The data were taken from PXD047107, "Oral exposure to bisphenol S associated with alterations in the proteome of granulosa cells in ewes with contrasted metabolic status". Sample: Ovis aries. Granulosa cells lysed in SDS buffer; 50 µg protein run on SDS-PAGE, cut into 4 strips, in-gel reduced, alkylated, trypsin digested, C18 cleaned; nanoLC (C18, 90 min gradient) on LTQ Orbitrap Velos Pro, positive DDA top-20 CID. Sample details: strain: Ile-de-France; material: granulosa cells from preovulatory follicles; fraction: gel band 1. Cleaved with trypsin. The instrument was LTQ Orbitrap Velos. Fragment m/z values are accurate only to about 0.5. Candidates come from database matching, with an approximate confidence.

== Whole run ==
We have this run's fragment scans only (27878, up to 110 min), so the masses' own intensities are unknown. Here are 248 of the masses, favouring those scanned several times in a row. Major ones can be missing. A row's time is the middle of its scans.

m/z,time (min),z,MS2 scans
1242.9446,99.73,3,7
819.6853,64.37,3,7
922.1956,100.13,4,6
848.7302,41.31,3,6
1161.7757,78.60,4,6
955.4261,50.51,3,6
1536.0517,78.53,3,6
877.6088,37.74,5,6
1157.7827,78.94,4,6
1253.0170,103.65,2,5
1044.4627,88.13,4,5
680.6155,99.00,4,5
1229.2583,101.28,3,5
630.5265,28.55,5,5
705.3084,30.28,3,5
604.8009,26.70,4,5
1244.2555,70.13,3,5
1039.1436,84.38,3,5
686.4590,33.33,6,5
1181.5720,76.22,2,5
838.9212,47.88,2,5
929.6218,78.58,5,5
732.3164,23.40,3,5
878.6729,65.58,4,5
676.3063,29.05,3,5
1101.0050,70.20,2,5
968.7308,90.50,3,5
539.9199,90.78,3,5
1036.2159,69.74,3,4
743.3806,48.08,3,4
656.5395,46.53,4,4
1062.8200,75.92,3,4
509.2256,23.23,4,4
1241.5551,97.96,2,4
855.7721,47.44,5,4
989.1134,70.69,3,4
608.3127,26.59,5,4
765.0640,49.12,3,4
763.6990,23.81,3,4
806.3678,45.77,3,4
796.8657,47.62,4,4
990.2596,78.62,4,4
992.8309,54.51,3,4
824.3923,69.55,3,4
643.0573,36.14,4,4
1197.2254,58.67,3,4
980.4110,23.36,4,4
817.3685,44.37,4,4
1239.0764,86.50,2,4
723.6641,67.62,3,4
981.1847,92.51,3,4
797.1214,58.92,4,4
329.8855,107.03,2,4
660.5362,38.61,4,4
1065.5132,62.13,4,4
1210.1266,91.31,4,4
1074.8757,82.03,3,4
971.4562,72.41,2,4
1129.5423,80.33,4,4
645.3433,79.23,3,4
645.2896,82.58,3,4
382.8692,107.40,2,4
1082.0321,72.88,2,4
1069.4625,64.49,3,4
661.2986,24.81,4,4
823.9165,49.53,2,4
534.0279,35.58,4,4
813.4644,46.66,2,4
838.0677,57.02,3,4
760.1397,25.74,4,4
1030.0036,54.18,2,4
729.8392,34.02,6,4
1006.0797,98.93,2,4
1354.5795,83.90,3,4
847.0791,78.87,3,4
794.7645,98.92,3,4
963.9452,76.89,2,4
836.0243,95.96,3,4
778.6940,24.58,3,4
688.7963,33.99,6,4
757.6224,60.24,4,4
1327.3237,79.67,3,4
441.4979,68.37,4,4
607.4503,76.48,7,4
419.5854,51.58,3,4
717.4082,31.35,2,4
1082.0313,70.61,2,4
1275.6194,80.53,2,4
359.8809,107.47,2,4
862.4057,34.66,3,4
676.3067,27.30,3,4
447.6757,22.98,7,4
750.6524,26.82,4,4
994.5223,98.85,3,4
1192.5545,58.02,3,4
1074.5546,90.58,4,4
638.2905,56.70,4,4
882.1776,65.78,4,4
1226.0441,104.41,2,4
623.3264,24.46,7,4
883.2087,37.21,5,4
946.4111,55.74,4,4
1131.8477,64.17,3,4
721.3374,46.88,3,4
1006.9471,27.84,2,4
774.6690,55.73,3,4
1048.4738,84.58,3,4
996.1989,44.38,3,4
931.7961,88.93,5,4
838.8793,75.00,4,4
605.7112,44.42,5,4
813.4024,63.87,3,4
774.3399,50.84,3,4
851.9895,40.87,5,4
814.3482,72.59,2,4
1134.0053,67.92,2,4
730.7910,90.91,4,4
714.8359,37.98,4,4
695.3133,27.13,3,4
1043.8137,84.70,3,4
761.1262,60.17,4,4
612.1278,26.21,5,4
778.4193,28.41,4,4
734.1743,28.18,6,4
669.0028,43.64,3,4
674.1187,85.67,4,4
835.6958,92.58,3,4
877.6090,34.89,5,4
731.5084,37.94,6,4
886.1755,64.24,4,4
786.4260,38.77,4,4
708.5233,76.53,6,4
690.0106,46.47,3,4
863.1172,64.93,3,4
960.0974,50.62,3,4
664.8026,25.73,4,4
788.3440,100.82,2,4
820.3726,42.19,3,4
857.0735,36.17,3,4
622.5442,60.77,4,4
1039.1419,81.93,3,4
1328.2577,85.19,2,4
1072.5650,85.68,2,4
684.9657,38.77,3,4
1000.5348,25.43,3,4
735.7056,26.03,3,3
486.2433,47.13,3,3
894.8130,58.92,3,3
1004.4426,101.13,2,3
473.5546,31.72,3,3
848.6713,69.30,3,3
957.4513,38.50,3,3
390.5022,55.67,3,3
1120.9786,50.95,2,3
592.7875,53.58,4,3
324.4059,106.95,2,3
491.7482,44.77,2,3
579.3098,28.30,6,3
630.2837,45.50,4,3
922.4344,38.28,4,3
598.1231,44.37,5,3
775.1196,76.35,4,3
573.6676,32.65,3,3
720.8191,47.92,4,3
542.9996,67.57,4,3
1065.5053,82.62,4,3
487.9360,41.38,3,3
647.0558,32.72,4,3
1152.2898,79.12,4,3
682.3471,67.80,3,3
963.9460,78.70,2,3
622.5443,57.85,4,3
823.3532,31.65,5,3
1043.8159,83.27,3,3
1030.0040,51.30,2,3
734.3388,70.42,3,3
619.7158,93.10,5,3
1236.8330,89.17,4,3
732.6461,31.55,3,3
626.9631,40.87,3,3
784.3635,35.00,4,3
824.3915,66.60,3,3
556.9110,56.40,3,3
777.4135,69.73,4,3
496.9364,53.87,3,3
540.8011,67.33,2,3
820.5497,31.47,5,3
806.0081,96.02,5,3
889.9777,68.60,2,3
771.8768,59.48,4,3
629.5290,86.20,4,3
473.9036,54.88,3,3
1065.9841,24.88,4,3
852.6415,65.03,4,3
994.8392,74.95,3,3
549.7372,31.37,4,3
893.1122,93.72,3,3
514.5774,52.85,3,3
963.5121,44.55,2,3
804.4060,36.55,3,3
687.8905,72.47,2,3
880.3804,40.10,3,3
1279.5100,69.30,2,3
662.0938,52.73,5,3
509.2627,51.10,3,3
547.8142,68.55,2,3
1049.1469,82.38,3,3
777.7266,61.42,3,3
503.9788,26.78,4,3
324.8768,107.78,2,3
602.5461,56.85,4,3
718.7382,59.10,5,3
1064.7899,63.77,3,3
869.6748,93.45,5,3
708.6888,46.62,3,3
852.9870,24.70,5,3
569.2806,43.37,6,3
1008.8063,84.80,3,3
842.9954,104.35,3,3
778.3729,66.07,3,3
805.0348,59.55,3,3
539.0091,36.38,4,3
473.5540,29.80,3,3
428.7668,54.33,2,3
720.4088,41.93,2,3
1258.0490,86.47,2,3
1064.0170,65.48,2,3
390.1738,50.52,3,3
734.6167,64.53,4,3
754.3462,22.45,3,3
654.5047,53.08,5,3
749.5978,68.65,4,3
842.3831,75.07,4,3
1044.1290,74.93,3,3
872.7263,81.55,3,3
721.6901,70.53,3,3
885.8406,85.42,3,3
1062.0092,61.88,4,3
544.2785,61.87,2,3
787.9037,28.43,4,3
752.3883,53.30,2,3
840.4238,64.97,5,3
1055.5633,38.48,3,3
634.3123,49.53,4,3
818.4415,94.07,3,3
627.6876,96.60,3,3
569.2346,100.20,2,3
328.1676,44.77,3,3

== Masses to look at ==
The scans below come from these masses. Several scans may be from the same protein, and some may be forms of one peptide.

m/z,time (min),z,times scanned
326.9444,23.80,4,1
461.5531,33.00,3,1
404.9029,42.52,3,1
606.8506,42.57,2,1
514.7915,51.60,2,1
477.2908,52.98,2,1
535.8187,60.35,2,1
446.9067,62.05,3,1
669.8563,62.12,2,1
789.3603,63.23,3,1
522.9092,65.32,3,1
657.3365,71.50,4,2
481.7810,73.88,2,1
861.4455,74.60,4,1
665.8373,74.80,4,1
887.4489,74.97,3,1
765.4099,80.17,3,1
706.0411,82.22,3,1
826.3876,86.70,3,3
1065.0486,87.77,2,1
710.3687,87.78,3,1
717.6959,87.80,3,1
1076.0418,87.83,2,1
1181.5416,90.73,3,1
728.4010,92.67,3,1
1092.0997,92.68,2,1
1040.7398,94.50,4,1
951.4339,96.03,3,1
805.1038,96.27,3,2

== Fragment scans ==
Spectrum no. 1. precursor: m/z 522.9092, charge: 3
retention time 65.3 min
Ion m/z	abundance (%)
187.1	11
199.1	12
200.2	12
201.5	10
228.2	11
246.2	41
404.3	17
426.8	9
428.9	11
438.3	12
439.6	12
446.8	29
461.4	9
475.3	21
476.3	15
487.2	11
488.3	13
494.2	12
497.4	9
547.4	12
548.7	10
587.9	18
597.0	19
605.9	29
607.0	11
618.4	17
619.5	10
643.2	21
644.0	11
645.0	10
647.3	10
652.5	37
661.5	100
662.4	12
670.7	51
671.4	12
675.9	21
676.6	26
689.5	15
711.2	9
Candidates:
#1 NLEPEWAAAATEVK, carrying a calcium ion in place of two protons (+37.947 Da) at an undetermined site, 0.90
Matched peaks: 228.2 b2, 246.2 y2, 475.3 b8++, 476.3 y4, 547.4 y5, 597.0 b11++ or y11-H2O++, 605.9 y11++, 618.4 y6, 652.5 b12-H2O++, 661.5 b12++, 670.7 y12++, 689.5 y7

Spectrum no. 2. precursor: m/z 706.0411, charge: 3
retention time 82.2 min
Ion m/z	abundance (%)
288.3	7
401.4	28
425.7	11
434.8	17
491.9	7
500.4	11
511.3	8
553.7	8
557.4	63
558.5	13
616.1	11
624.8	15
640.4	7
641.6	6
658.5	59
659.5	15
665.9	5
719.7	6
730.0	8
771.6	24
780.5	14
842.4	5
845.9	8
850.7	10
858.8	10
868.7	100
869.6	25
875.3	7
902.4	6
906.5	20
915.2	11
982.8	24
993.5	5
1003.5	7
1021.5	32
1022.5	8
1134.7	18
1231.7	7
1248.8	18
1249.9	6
Candidates:
#1 EYHETFVDINPLTGVILR, 0.99
Matched peaks: 288.3 y2, 401.4 y3, 491.9 y9++, 500.4 y4, 511.3 b8++, 557.4 y5, 558.5 y5 13C, 616.1 b10-H2O++, 624.8 b10++, 658.5 y6, 659.5 y6 13C, 730.0 b12++, 771.6 y7, 780.5 b13++, 850.7 y8-H2O, 858.8 b15++, 868.7 y8, 869.6 y8 13C, 906.5 b7, 915.2 b16++, 982.8 y9, 993.5 a8, 1003.5 b8-H2O, 1021.5 b8, 1022.5 b8 13C, 1134.7 b9, 1231.7 b10-NH3

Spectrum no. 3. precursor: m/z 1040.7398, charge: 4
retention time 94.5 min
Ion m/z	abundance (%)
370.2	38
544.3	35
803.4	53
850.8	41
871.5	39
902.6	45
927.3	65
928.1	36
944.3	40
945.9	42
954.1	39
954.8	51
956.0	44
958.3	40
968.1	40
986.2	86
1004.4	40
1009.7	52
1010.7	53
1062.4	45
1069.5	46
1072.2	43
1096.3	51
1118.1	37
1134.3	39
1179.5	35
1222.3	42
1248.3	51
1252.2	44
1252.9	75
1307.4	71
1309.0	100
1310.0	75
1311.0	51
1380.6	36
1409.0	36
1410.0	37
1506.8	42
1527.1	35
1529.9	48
Candidates: unassigned

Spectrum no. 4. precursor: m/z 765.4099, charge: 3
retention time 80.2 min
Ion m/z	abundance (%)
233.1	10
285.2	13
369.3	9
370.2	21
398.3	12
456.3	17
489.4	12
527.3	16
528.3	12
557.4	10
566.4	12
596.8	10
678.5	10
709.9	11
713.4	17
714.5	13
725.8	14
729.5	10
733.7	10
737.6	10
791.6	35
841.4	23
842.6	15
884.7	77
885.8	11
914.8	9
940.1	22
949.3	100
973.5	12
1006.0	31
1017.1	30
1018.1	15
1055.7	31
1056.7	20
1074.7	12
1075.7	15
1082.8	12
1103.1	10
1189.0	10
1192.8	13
Candidates:
#1 LGNLESVYIIHPEDVAHLFK, 0.99
Matched peaks: 285.2 b3, 398.3 b4, 527.3 b5, 596.8 y10++, 709.9 y12++, 713.4 b7, 714.5 y6, 733.7 b13++, 791.6 y13++, 841.4 y14++, 884.7 y15++, 940.1 y16-H2O++, 949.3 y16++, 1006.0 y17++, 1055.7 y9, 1056.7 y9 13C, 1074.7 b19++, 1192.8 y10

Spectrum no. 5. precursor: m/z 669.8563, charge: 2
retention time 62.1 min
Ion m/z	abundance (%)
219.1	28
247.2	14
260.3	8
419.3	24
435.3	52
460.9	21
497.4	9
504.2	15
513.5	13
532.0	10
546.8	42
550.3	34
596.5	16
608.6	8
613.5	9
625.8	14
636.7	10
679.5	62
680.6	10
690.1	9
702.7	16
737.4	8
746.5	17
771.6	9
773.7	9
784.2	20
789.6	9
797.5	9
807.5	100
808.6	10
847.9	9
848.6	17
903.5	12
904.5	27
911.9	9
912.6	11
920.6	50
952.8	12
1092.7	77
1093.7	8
Candidates:
#1 FVGDIKEDLFR, 0.99
Matched peaks: 219.1 a2, 247.2 b2, 419.3 b4, 435.3 y3, 460.9 y7++, 546.8 y9++, 550.3 y4, 596.5 y10++, 679.5 y5, 680.6 y5 13C, 789.6 b7, 807.5 y6, 808.6 y6 13C, 903.5 y7-NH3, 904.5 b8, 920.6 y7, 1092.7 y9, 1093.7 y9 13C

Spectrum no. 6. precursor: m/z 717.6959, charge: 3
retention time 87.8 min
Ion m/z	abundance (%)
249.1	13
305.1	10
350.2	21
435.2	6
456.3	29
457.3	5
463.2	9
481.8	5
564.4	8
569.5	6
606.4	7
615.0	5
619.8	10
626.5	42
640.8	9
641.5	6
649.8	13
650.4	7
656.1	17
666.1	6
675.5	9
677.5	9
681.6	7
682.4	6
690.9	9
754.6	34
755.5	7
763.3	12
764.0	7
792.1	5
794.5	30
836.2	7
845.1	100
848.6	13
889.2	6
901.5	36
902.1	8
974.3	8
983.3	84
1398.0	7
Candidates:
#1 SVYITFSDFESVQGLPALR, carrying a sodium ion in place of a proton (+21.982 Da) at an undetermined site, 0.90
Matched peaks: 350.2 b3, 435.2 a4, 456.3 y4, 457.3 y4 13C, 463.2 b4, 564.4 b5, 569.5 y5, 606.4 b10++, 619.8 y11++, 626.5 y6, 640.8 b11-H2O++, 649.8 b11++, 677.5 y12++, 754.6 y7, 755.5 y7 13C, 763.3 b13++, 792.1 b14++, 794.5 y14++, 836.2 y15-H2O++, 845.1 y15++, 848.6 b15++, 901.5 y16++, 974.3 y17-H2O++, 983.3 y17++

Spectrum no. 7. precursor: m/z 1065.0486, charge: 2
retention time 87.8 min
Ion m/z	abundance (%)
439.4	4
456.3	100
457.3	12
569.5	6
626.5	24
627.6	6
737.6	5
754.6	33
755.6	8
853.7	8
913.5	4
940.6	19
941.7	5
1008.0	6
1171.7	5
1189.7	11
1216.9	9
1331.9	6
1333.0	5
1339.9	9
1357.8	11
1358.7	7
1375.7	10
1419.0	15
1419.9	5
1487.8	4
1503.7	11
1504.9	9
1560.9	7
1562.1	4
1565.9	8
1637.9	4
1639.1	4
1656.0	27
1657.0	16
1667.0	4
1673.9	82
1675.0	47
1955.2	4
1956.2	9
Relative to scan 6, this peptide measures about 21.98 Da lighter. Shared peaks include scan 6's y4, y5, y6 and y7.
Candidates:
#1 SVYITFSDFESVQGLPALR, 0.99
Matched peaks: 439.4 y4-NH3, 456.3 y4, 457.3 y4 13C, 569.5 y5, 626.5 y6, 627.6 y6 13C, 737.6 y7-NH3, 754.6 y7, 755.6 y7 13C, 853.7 y8, 913.5 b8, 940.6 y9, 941.7 y9 13C, 1171.7 b10-H2O, 1189.7 b10, 1216.9 y11, 1331.9 y12, 1333.0 y12 13C, 1357.8 b12-H2O, 1375.7 b12, 1419.0 y13, 1419.9 y13 13C, 1503.7 b13, 1504.9 b13 13C, 1560.9 b14, 1565.9 y14, 1656.0 b15-H2O, 1657.0 b15-H2O 13C, 1667.0 y15, 1673.9 b15, 1675.0 b15 13C, 1955.2 b18

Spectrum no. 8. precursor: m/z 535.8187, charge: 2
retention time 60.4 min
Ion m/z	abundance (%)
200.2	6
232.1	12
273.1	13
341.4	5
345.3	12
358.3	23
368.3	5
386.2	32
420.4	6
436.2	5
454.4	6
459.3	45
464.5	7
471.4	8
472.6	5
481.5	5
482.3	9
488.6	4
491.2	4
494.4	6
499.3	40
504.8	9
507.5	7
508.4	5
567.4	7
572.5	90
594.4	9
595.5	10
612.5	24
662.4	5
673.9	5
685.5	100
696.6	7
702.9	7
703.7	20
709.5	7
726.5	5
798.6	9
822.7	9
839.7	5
Candidates:
#1 GTNIILNLGR, 0.99
Matched peaks: 232.1 y2, 273.1 b3, 345.3 y3, 358.3 a4, 368.3 b4-H2O, 386.2 b4, 459.3 y4, 471.4 a5, 481.5 b5-H2O, 482.3 b5-NH3, 499.3 b5, 507.5 y9++, 572.5 y5, 594.4 b6-H2O, 595.5 b6-NH3, 612.5 b6, 685.5 y6, 709.5 b7-NH3, 726.5 b7, 798.6 y7, 839.7 b8

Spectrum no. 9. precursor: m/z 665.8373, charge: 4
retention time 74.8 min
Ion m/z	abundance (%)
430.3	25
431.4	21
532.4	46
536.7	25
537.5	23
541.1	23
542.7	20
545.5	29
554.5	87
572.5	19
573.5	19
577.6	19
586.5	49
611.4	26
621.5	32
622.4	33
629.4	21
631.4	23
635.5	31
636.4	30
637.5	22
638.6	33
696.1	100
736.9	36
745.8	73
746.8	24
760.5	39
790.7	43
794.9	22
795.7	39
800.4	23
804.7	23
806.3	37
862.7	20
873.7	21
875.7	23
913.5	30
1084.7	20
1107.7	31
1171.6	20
Candidates:
#1 TC[+71.0371]EEHQLC[+57.0215]VVAVLPHILDTGAAGR, 0.35
Matched peaks: 532.4 y6, 536.7 b8++, 554.5 y11++, 586.5 b9++, 621.5 y18+++, 629.4 y7-H2O, 696.1 y14++, 745.8 y15++, 760.5 y8, 794.9 y16++, 873.7 y9, 1107.7 y11, 1171.6 b9

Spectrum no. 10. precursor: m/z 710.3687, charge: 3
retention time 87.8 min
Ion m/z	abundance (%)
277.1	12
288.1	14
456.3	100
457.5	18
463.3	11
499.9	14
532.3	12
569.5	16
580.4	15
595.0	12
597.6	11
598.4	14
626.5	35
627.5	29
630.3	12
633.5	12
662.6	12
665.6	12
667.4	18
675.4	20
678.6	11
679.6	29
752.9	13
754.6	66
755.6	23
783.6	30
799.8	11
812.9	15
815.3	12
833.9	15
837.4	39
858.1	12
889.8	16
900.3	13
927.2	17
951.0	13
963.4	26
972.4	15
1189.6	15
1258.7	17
Same neutral mass as scan 7, in a different charge state and at about the same time. The peaks in common include that scan's b10, y4, y5, y6 and y7.
Candidates:
#1 SVYITFSDFESVQGLPALR, 0.99
Matched peaks: 288.1 y2, 456.3 y4, 457.5 y4 13C, 463.3 b4, 569.5 y5, 626.5 y6, 679.6 b12-H2O++, 754.6 y7, 755.6 y7 13C, 783.6 y14++, 833.9 y15++, 837.4 b15++, 972.4 y17++, 1189.6 b10, 1258.7 b11-H2O

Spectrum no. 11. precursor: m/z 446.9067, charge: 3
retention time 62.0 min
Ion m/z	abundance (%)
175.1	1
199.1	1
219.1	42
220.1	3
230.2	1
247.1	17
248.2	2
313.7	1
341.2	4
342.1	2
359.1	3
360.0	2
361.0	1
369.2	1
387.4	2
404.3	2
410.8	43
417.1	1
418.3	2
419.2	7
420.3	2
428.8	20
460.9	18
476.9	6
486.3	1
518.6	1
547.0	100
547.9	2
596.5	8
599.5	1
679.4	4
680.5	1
The same neutral mass as scan 5, at another charge and at about the same time. Shared peaks include that scan's b2, b4, y5, y7++, y9++ and y10++.
Candidates:
#1 FVGDIKEDLFR, 0.99
Matched peaks: 219.1 a2, 247.1 b2, 418.3 y3-NH3, 419.2 b4, 420.3 b4 13C, 460.9 y7++, 547.0 y9++, 596.5 y10++, 679.4 y5, 680.5 y5 13C

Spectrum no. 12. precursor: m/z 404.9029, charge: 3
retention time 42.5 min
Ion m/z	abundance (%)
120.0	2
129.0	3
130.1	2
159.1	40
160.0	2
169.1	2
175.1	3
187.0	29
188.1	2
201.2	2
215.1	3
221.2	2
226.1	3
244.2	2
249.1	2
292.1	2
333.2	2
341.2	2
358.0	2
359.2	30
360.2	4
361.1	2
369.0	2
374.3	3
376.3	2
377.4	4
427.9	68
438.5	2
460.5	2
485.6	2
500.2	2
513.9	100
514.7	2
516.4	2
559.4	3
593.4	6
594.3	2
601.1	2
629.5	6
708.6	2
Candidates:
#1 SVGDPKIDLIR, 0.99
Matched peaks: 159.1 a2, 175.1 y1, 187.0 b2, 226.1 b3-H2O, 341.2 b4-H2O, 359.2 b4, 360.2 b4 13C, 427.9 y7++, 485.6 y8++, 513.9 y9++, 516.4 y4, 629.5 y5

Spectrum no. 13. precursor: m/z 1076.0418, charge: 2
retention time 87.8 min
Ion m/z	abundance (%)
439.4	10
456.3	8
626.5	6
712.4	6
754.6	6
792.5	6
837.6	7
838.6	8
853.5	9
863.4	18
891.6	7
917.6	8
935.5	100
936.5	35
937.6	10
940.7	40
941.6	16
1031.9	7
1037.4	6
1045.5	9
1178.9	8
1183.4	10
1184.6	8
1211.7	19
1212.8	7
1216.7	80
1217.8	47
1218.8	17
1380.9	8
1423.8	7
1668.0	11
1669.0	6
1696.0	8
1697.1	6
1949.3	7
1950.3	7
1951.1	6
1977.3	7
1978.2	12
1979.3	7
Candidates:
#1 SVYITFSDFESVQGLPALR with a sodium ion in place of a proton (+21.982 Da) (unlocalised), 0.40
Matched peaks: 439.4 y4-NH3, 456.3 y4, 626.5 y6, 754.6 y7, 853.5 y8, 917.6 b8-H2O, 935.5 b8, 936.5 b8 13C, 940.7 y9, 941.6 y9 13C, 1211.7 b10, 1212.8 b10 13C, 1216.7 y11, 1217.8 y11 13C, 1423.8 y13-NH3, 1668.0 a15, 1696.0 b15, 1697.1 b15 13C, 1977.3 b18

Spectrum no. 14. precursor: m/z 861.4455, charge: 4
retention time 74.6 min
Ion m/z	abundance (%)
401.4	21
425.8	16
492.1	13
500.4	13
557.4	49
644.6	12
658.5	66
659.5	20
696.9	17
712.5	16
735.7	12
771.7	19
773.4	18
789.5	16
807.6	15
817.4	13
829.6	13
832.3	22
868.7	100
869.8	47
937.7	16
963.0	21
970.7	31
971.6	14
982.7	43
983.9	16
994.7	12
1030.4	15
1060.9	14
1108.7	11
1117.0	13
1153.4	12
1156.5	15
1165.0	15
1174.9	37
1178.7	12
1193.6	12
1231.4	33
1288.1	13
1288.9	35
Compared with scan 2, the neutral mass is about 1326.65 Da heavier. Shared peaks include scan 2's y3, y4, y5, y6, y7, y8, y9 and y9++. Shifted by that mass, divided by the ion's charge: that scan's b8++ to 1174.9 (b20++ here).
Candidates:
#1 FVSAIEGM[+15.9949]HPNKEYHETFVDINPLTGVILR, 0.90
Matched peaks: 401.4 y3, 492.1 y9++, 500.4 y4, 557.4 y5, 658.5 y6, 659.5 y6 13C, 771.7 y7, 868.7 y8, 869.8 y8 13C, 963.0 b25+++, 982.7 y9, 1117.0 b19++, 1174.9 b20++, 1231.4 b21++, 1288.1 b22++ or y22-H2O++

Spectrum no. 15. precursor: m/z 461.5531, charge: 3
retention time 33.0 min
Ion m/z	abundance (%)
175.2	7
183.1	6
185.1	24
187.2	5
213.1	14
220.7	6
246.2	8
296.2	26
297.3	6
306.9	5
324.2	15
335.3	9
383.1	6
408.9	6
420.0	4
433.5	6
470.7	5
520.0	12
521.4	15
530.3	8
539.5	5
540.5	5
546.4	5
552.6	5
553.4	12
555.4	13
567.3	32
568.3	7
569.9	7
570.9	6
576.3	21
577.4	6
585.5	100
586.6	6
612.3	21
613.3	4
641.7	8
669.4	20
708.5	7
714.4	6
Candidates: not identified

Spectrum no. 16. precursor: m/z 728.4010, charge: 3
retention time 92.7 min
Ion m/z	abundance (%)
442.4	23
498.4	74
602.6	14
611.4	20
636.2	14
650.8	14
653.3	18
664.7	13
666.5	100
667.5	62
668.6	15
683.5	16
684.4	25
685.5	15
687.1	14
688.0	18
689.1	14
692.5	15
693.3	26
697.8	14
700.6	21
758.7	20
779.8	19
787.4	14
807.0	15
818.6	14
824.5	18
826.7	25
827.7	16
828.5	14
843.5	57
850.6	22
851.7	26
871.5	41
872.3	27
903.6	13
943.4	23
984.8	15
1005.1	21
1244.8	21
Candidates:
#1 TINIPALTAM[+15.9949]EWSQLPLLR, 0.90
Matched peaks: 442.4 b4, 498.4 y4, 611.4 y5, 787.4 y13++ or b14++, 824.5 b8, 826.7 y7, 827.7 y7 13C, 843.5 b15++, 871.5 y15++, 1005.1 b18++

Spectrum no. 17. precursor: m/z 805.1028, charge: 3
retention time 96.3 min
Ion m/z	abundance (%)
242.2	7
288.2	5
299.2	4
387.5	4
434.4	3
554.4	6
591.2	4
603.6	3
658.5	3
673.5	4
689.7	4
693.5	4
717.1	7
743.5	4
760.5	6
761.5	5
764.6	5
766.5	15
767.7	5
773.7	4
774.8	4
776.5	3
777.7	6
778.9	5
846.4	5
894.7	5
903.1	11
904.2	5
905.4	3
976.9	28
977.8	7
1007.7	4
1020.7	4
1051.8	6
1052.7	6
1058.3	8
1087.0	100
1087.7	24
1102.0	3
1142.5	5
Candidates:
#1 IQGYFDAWQALLLKPDIFFK, 0.90
Matched peaks: 242.2 b2, 299.2 b3, 554.4 y4, 717.1 y12++, 760.5 b13++, 766.5 y6, 903.1 y15++, 976.9 y16++, 1007.7 y8, 1058.3 y17++, 1087.0 y18++

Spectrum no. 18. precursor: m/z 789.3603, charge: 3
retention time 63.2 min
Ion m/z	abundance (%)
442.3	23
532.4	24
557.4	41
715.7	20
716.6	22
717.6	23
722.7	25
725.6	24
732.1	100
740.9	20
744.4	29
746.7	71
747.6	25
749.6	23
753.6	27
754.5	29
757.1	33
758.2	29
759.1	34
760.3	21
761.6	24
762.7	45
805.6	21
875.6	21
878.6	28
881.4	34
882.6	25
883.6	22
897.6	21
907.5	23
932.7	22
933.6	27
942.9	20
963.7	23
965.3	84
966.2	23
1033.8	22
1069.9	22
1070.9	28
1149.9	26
Candidates: unassigned

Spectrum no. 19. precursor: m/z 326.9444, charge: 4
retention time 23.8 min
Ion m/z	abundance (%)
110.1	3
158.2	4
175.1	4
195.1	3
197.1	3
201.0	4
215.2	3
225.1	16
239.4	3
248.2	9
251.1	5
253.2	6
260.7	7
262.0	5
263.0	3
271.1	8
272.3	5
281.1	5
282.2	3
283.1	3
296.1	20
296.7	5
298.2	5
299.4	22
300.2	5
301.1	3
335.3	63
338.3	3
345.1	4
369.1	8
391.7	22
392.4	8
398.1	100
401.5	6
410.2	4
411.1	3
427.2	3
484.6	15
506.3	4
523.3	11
Candidates:
#1 LSHNALAGLRPR, 0.99
Matched peaks: 110.1 Imm-H, 175.1 y1, 201.0 b2, 335.3 y6++, 338.3 b3, 369.1 y10+++, 391.7 y7++, 398.1 y11+++, 484.6 y9++, 523.3 b5

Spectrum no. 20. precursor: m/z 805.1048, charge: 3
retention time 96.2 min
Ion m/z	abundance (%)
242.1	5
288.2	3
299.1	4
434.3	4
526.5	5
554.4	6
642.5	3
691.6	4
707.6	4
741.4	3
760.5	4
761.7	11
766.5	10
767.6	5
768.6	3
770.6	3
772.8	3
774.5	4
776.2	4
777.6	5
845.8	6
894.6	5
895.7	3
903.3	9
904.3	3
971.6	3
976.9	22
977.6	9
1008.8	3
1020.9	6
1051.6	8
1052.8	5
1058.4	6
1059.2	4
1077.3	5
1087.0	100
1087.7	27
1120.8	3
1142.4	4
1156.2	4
The same precursor as scan 17 and at about the same time. The peaks in common include scan 17's b3, b13++, y4, y6, y15++, y16++, y17++ and y18++.
Candidates:
#1 IQGYFDAWQALLLKPDIFFK, 0.90
Matched peaks: 242.1 b2, 299.1 b3, 554.4 y4, 760.5 b13++, 761.7 y19-H2O+++, 766.5 y6, 767.6 y6 13C, 845.8 y14++, 894.6 y7, 895.7 y7 13C, 903.3 y15++, 976.9 y16++, 1051.6 b18-H2O++, 1058.4 y17++, 1087.0 y18++, 1120.8 y9

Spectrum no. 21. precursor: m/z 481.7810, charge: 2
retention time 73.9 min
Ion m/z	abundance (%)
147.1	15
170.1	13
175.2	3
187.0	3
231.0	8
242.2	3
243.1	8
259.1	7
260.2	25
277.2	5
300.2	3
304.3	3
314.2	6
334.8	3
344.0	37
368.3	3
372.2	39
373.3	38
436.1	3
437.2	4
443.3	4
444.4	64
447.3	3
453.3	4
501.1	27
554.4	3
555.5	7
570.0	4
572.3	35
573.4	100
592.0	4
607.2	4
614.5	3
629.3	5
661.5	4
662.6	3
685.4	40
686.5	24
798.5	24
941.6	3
Candidates:
#1 EFIEALLK, 0.99
Matched peaks: 147.1 y1, 242.2 y2-H2O, 243.1 y2-NH3, 259.1 b2-H2O, 260.2 y2, 277.2 b2, 334.8 y6-H2O++, 344.0 y6++, 372.2 b3-H2O, 444.4 y4, 501.1 b4-H2O, 555.5 y5-H2O, 572.3 b5-H2O, 573.4 y5, 685.4 b6-H2O, 686.5 y6, 798.5 b7-H2O

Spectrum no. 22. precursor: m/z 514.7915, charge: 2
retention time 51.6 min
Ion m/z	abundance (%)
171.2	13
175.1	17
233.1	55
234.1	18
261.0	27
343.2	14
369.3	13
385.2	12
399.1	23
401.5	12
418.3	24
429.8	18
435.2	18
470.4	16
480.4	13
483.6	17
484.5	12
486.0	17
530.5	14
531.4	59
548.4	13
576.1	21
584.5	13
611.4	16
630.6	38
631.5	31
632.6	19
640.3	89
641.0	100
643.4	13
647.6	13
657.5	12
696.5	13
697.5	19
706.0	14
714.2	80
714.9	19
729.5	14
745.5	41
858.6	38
Candidates:
#1 VALDVLNER, 0.95
Matched peaks: 171.2 b2, 175.1 y1, 418.3 y3, 429.8 y7++, 470.4 a5, 480.4 b5-H2O, 531.4 y4, 611.4 b6, 630.6 y5, 697.5 a7, 745.5 y6, 858.6 y7

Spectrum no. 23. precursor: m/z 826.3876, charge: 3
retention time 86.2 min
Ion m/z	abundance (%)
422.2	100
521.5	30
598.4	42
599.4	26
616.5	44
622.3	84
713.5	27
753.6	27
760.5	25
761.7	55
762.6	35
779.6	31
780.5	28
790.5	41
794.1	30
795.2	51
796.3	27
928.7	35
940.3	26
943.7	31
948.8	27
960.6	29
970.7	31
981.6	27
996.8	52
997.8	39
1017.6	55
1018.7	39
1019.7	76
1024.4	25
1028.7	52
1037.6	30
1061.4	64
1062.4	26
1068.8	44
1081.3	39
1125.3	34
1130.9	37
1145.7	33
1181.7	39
Candidates: no confident match

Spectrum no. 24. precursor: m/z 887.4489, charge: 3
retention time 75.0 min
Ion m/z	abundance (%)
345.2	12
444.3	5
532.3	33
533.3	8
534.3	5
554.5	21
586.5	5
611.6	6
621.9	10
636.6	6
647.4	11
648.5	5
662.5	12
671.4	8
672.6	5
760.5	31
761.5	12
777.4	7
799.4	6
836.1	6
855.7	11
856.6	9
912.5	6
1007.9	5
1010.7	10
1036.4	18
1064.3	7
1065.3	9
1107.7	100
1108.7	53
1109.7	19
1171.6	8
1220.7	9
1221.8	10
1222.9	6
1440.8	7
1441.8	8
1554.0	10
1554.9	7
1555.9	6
Candidates:
#1 TC[+57.0215]EE[+14.0157]HQLC[+57.0215]VVAVLPHILDTGAAGR, 0.20
#2 TC[+57.0215]E[+14.0157]EHQLC[+57.0215]VVAVLPHILDTGAAGR, 0.20
Positional isomers that this scan does not fully resolve.
Matched peaks (best match): 532.3 y6, 533.3 y6 13C, 554.5 y11++, 586.5 b9++, 647.4 y7, 648.5 y7 13C, 662.5 b11-H2O++, 671.4 b11++ or b5, 760.5 y8, 761.5 y8 13C, 777.4 b13++, 799.4 b6, 912.5 b7, 1010.7 y10, 1064.3 y20++, 1065.3 b18++, 1107.7 y11, 1108.7 y11 13C, 1171.6 b9, 1220.7 y12, 1440.8 b12, 1441.8 b12 13C

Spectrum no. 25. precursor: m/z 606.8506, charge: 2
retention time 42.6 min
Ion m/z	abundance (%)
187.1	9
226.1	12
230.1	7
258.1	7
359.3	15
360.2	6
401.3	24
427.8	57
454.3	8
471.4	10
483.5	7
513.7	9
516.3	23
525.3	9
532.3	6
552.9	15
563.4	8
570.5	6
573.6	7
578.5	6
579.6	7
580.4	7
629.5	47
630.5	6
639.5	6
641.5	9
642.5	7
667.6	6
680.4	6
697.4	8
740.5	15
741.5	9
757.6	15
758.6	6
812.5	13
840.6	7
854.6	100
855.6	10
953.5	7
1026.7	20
Same neutral mass as scan 12, at another charge and at about the same time. Shared peaks include scan 12's b2, b4, y4, y5 and y7++.
Candidates:
#1 SVGDPKIDLIR, 0.99
Matched peaks: 187.1 b2, 226.1 b3-H2O, 359.3 b4, 401.3 y3, 427.8 y7++, 516.3 y4, 563.4 y10++, 629.5 y5, 630.5 y5 13C, 680.4 b7-NH3, 697.4 b7, 740.5 y6-NH3, 741.5 y6-NH3 13C, 757.6 y6, 758.6 y6 13C, 812.5 b8, 854.6 y7, 855.6 y7 13C, 1026.7 y9

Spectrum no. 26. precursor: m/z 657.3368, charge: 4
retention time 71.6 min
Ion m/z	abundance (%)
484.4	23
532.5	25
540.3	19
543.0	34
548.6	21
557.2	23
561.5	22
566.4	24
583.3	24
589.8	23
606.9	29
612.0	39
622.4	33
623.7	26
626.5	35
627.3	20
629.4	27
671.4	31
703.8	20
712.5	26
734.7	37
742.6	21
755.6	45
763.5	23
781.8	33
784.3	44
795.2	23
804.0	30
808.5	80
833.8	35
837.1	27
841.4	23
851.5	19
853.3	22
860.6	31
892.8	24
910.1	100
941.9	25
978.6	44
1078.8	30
Candidates:
#1 KNDLSLHPDETSDRLEMIFIPR, 0.90
Matched peaks: 532.5 y4, 540.3 b5-H2O, 671.4 b6, 804.0 y13++, 808.5 b7, 833.8 y21+++, 910.1 y15++, 978.6 y16++, 1078.8 y18++

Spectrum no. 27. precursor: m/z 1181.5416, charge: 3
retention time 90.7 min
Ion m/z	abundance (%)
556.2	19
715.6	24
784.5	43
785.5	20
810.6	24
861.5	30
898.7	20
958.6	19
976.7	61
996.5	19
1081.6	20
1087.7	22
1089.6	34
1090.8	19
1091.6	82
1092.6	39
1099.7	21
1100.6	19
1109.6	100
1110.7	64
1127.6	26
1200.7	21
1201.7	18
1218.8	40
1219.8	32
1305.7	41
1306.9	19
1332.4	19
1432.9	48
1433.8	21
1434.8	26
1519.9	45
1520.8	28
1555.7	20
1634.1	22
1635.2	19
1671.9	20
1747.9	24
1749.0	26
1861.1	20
Candidates:
#1 EPWDGKDGELPVEDDIDLSDVELDDLEKDEL, 0.90
Matched peaks: 784.5 b14++, 810.6 b7-H2O, 861.5 y7, 898.7 b16++, 958.6 y8-H2O, 976.7 y8, 996.5 b9-H2O, 1089.6 y9, 1090.8 y9 13C, 1099.7 a10, 1109.6 b10-H2O, 1127.6 b10, 1200.7 y10-H2O, 1218.8 y10 or b22-H2O++, 1305.7 b12-H2O, 1306.9 b12-H2O 13C, 1432.9 y12, 1433.8 y12 13C, 1434.8 b13-H2O, 1519.9 y13, 1520.8 y13 13C, 1747.9 y15, 1749.0 y15 13C, 1861.1 y16

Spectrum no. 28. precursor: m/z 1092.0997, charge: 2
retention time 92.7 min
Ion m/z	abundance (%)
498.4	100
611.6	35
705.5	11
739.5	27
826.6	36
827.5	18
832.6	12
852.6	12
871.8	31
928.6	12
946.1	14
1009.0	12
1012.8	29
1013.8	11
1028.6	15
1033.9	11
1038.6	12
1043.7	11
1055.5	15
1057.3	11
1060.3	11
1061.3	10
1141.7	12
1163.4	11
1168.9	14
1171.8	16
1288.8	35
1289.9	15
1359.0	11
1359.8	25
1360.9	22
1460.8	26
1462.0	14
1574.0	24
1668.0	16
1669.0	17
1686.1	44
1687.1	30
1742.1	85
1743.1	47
The same neutral mass as scan 16, at another charge and at about the same time. Shared peaks include scan 16's y4, y5, y7 and y15++.
Candidates:
#1 TINIPALTAM[+15.9949]EWSQLPLLR, 0.99
Matched peaks: 498.4 y4, 611.6 y5, 705.5 b7-H2O, 739.5 y6, 826.6 y7, 827.5 y7 13C, 871.8 y15++, 1012.8 y8, 1013.8 y8 13C, 1141.7 y9, 1171.8 b11, 1288.8 y10, 1289.9 y10 13C, 1359.8 y11, 1360.9 y11 13C, 1460.8 y12, 1462.0 y12 13C, 1574.0 y13, 1668.0 b15-H2O, 1669.0 b15-H2O 13C, 1686.1 b15, 1687.1 b15 13C, 1742.1 y15, 1743.1 y15 13C

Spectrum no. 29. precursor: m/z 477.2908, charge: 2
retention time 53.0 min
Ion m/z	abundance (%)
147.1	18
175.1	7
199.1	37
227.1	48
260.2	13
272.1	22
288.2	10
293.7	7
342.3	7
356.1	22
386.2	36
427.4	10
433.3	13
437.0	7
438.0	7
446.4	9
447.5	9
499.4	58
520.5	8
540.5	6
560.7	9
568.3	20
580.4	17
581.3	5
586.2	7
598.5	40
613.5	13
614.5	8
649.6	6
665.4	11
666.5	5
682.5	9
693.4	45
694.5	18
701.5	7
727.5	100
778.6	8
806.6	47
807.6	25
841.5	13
Candidates:
#1 LLEVLNPR, 0.99
Matched peaks: 175.1 y1, 199.1 a2, 227.1 b2, 272.1 y2, 356.1 b3, 386.2 y3, 499.4 y4, 540.5 a5, 568.3 b5, 598.5 y5, 665.4 b6-NH3, 666.5 b6-NH3 13C, 682.5 b6, 727.5 y6

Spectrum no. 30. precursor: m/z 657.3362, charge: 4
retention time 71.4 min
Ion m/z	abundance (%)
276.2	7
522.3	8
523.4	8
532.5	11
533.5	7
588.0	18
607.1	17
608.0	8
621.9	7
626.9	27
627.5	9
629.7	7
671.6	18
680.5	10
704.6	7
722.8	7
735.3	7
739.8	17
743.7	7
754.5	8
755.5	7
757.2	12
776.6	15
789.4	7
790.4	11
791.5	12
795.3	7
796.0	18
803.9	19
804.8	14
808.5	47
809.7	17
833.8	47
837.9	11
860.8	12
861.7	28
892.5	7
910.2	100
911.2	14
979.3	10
The same precursor as scan 26 and at about the same time. Recurring here: scan 26's b6, b7, y4, y13++, y15++ and y21+++.
Candidates:
#1 KNDLSLHPDETSDRLEMIFIPR, 0.99
Matched peaks: 532.5 y4, 588.0 y9++, 627.5 y5-H2O, 671.6 b6, 739.8 y12++, 757.2 y19+++, 776.6 y6, 791.5 b7-NH3, 803.9 y13++, 808.5 b7, 809.7 b7 13C, 833.8 y21+++, 861.7 y14++ or b15++, 910.2 y15++

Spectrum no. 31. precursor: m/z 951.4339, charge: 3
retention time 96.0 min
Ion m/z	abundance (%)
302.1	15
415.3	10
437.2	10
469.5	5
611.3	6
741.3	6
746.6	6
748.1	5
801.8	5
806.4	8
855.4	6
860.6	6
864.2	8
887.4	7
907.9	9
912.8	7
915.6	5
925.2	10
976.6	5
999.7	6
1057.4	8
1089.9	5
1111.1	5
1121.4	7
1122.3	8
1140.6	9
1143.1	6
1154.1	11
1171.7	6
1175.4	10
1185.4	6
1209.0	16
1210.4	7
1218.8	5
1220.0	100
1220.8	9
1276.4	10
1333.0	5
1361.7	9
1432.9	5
Candidates:
#1 DGELPVEDDIDLSDVELDDLEKDEL with a sodium ion in place of a proton (+21.982 Da) (unlocalised), 0.40
Matched peaks: 302.1 b3, 415.3 b4, 611.3 b6, 746.6 y6, 855.4 b8, 976.6 y8, 999.7 y17++, 1057.4 y18++, 1121.4 y19++, 1175.4 b21++, 1218.8 y10, 1220.0 y21++, 1276.4 y22++, 1432.9 y12

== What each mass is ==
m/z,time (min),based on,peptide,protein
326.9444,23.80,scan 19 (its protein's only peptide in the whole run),LSHNALAGLRPR,IGFALS (rests on one peptide)
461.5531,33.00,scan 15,unknown,-
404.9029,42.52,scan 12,SVGDPKIDLIR,Uncharacterized protein (A0A6P3YM20)
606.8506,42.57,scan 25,SVGDPKIDLIR,Uncharacterized protein (A0A6P3YM20)
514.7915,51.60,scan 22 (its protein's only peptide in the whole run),VALDVLNER,PWWP3A (rests on one peptide)
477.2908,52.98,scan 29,LLEVLNPR,CYP19A1
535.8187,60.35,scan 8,GTNIILNLGR,CYP19A1
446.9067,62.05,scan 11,FVGDIKEDLFR,CYP11A1
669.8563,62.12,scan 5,FVGDIKEDLFR,CYP11A1
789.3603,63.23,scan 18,unknown,-
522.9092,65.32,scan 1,NLEPEWAAAATEVK with a calcium ion in place of two protons (+37.947 Da); the site is not settled,PDIA6
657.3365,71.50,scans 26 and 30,KNDLSLHPDETSDRLEMIFIPR,CYP19A1
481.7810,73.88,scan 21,EFIEALLK,Uncharacterized protein (A0A6P3YM20)
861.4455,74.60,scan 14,FVSAIEGM[+15.9949]HPNKEYHETFVDINPLTGVILR,Uncharacterized protein (A0A6P3YM20)
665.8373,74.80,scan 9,TC[+71.0371]EEHQLC[+57.0215]VVAVLPHILDTGAAGR (only a guess),"PDIA6, if the peptide is right"
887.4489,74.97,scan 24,TC[+57.0215]EE[+14.0157]HQLC[+57.0215]VVAVLPHILDTGAAGR (only a guess),"PDIA6, if the peptide is right"
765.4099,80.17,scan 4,LGNLESVYIIHPEDVAHLFK,a variant or close relative of CYP11A1
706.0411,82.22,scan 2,EYHETFVDINPLTGVILR,Uncharacterized protein (A0A6P3YM20)
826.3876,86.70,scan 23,unknown,-
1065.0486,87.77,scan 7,SVYITFSDFESVQGLPALR,Uncharacterized protein (A0A6P3YM20)
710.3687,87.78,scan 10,SVYITFSDFESVQGLPALR,Uncharacterized protein (A0A6P3YM20)
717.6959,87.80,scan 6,"SVYITFSDFESVQGLPALR and a sodium ion in place of a proton (+21.982 Da), position not fixed by the fragments",Uncharacterized protein (A0A6P3YM20)
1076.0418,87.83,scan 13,SVYITFSDFESVQGLPALR with a sodium ion in place of a proton (+21.982 Da); the site is not settled (only a guess),"Uncharacterized protein (A0A6P3YM20), if the peptide is right"
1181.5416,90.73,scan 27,EPWDGKDGELPVEDDIDLSDVELDDLEKDEL,PDIA6
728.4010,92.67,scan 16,TINIPALTAM[+15.9949]EWSQLPLLR,Uncharacterized protein (A0A6P3YM20)
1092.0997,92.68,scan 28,TINIPALTAM[+15.9949]EWSQLPLLR,Uncharacterized protein (A0A6P3YM20)
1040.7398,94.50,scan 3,unknown,-
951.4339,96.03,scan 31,DGELPVEDDIDLSDVELDDLEKDEL with a sodium ion in place of a proton (+21.982 Da) (unlocalised) (only a guess),"PDIA6, if the peptide is right"
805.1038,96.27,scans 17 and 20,IQGYFDAWQALLLKPDIFFK,CYP19A1

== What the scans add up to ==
- Scans 1 and 27: 2 peptides of Protein disulfide-isomerase A6 (PDIA6, A0A6P3YI89). These scans cover residues 195-208 and 410-440 of its 440 residues. Scans 9, 24 and 31 may belong here too.
- Scans 2, 6, 7, 10, 12, 14, 16, 21, 25 and 28: 6 peptides of Uncharacterized protein (JEQ12_017528, A0A6P3YM20). These scans cover residues 124-161, 276-294 and 349-378 of its 478 residues. Scan 13 may belong here too.
- Scans 4, 5 and 11: 2 peptides of Cholesterol side-chain cleavage enzyme, mitochondrial (CYP11A1, P79202) or of its close relatives.
- Scans 8, 17, 20, 26, 29 and 30: 4 peptides of Aromatase (CYP19A1, Q9XS28). These scans cover residues 2-9, 217-236, 391-400 and 474-495 of its 503 residues.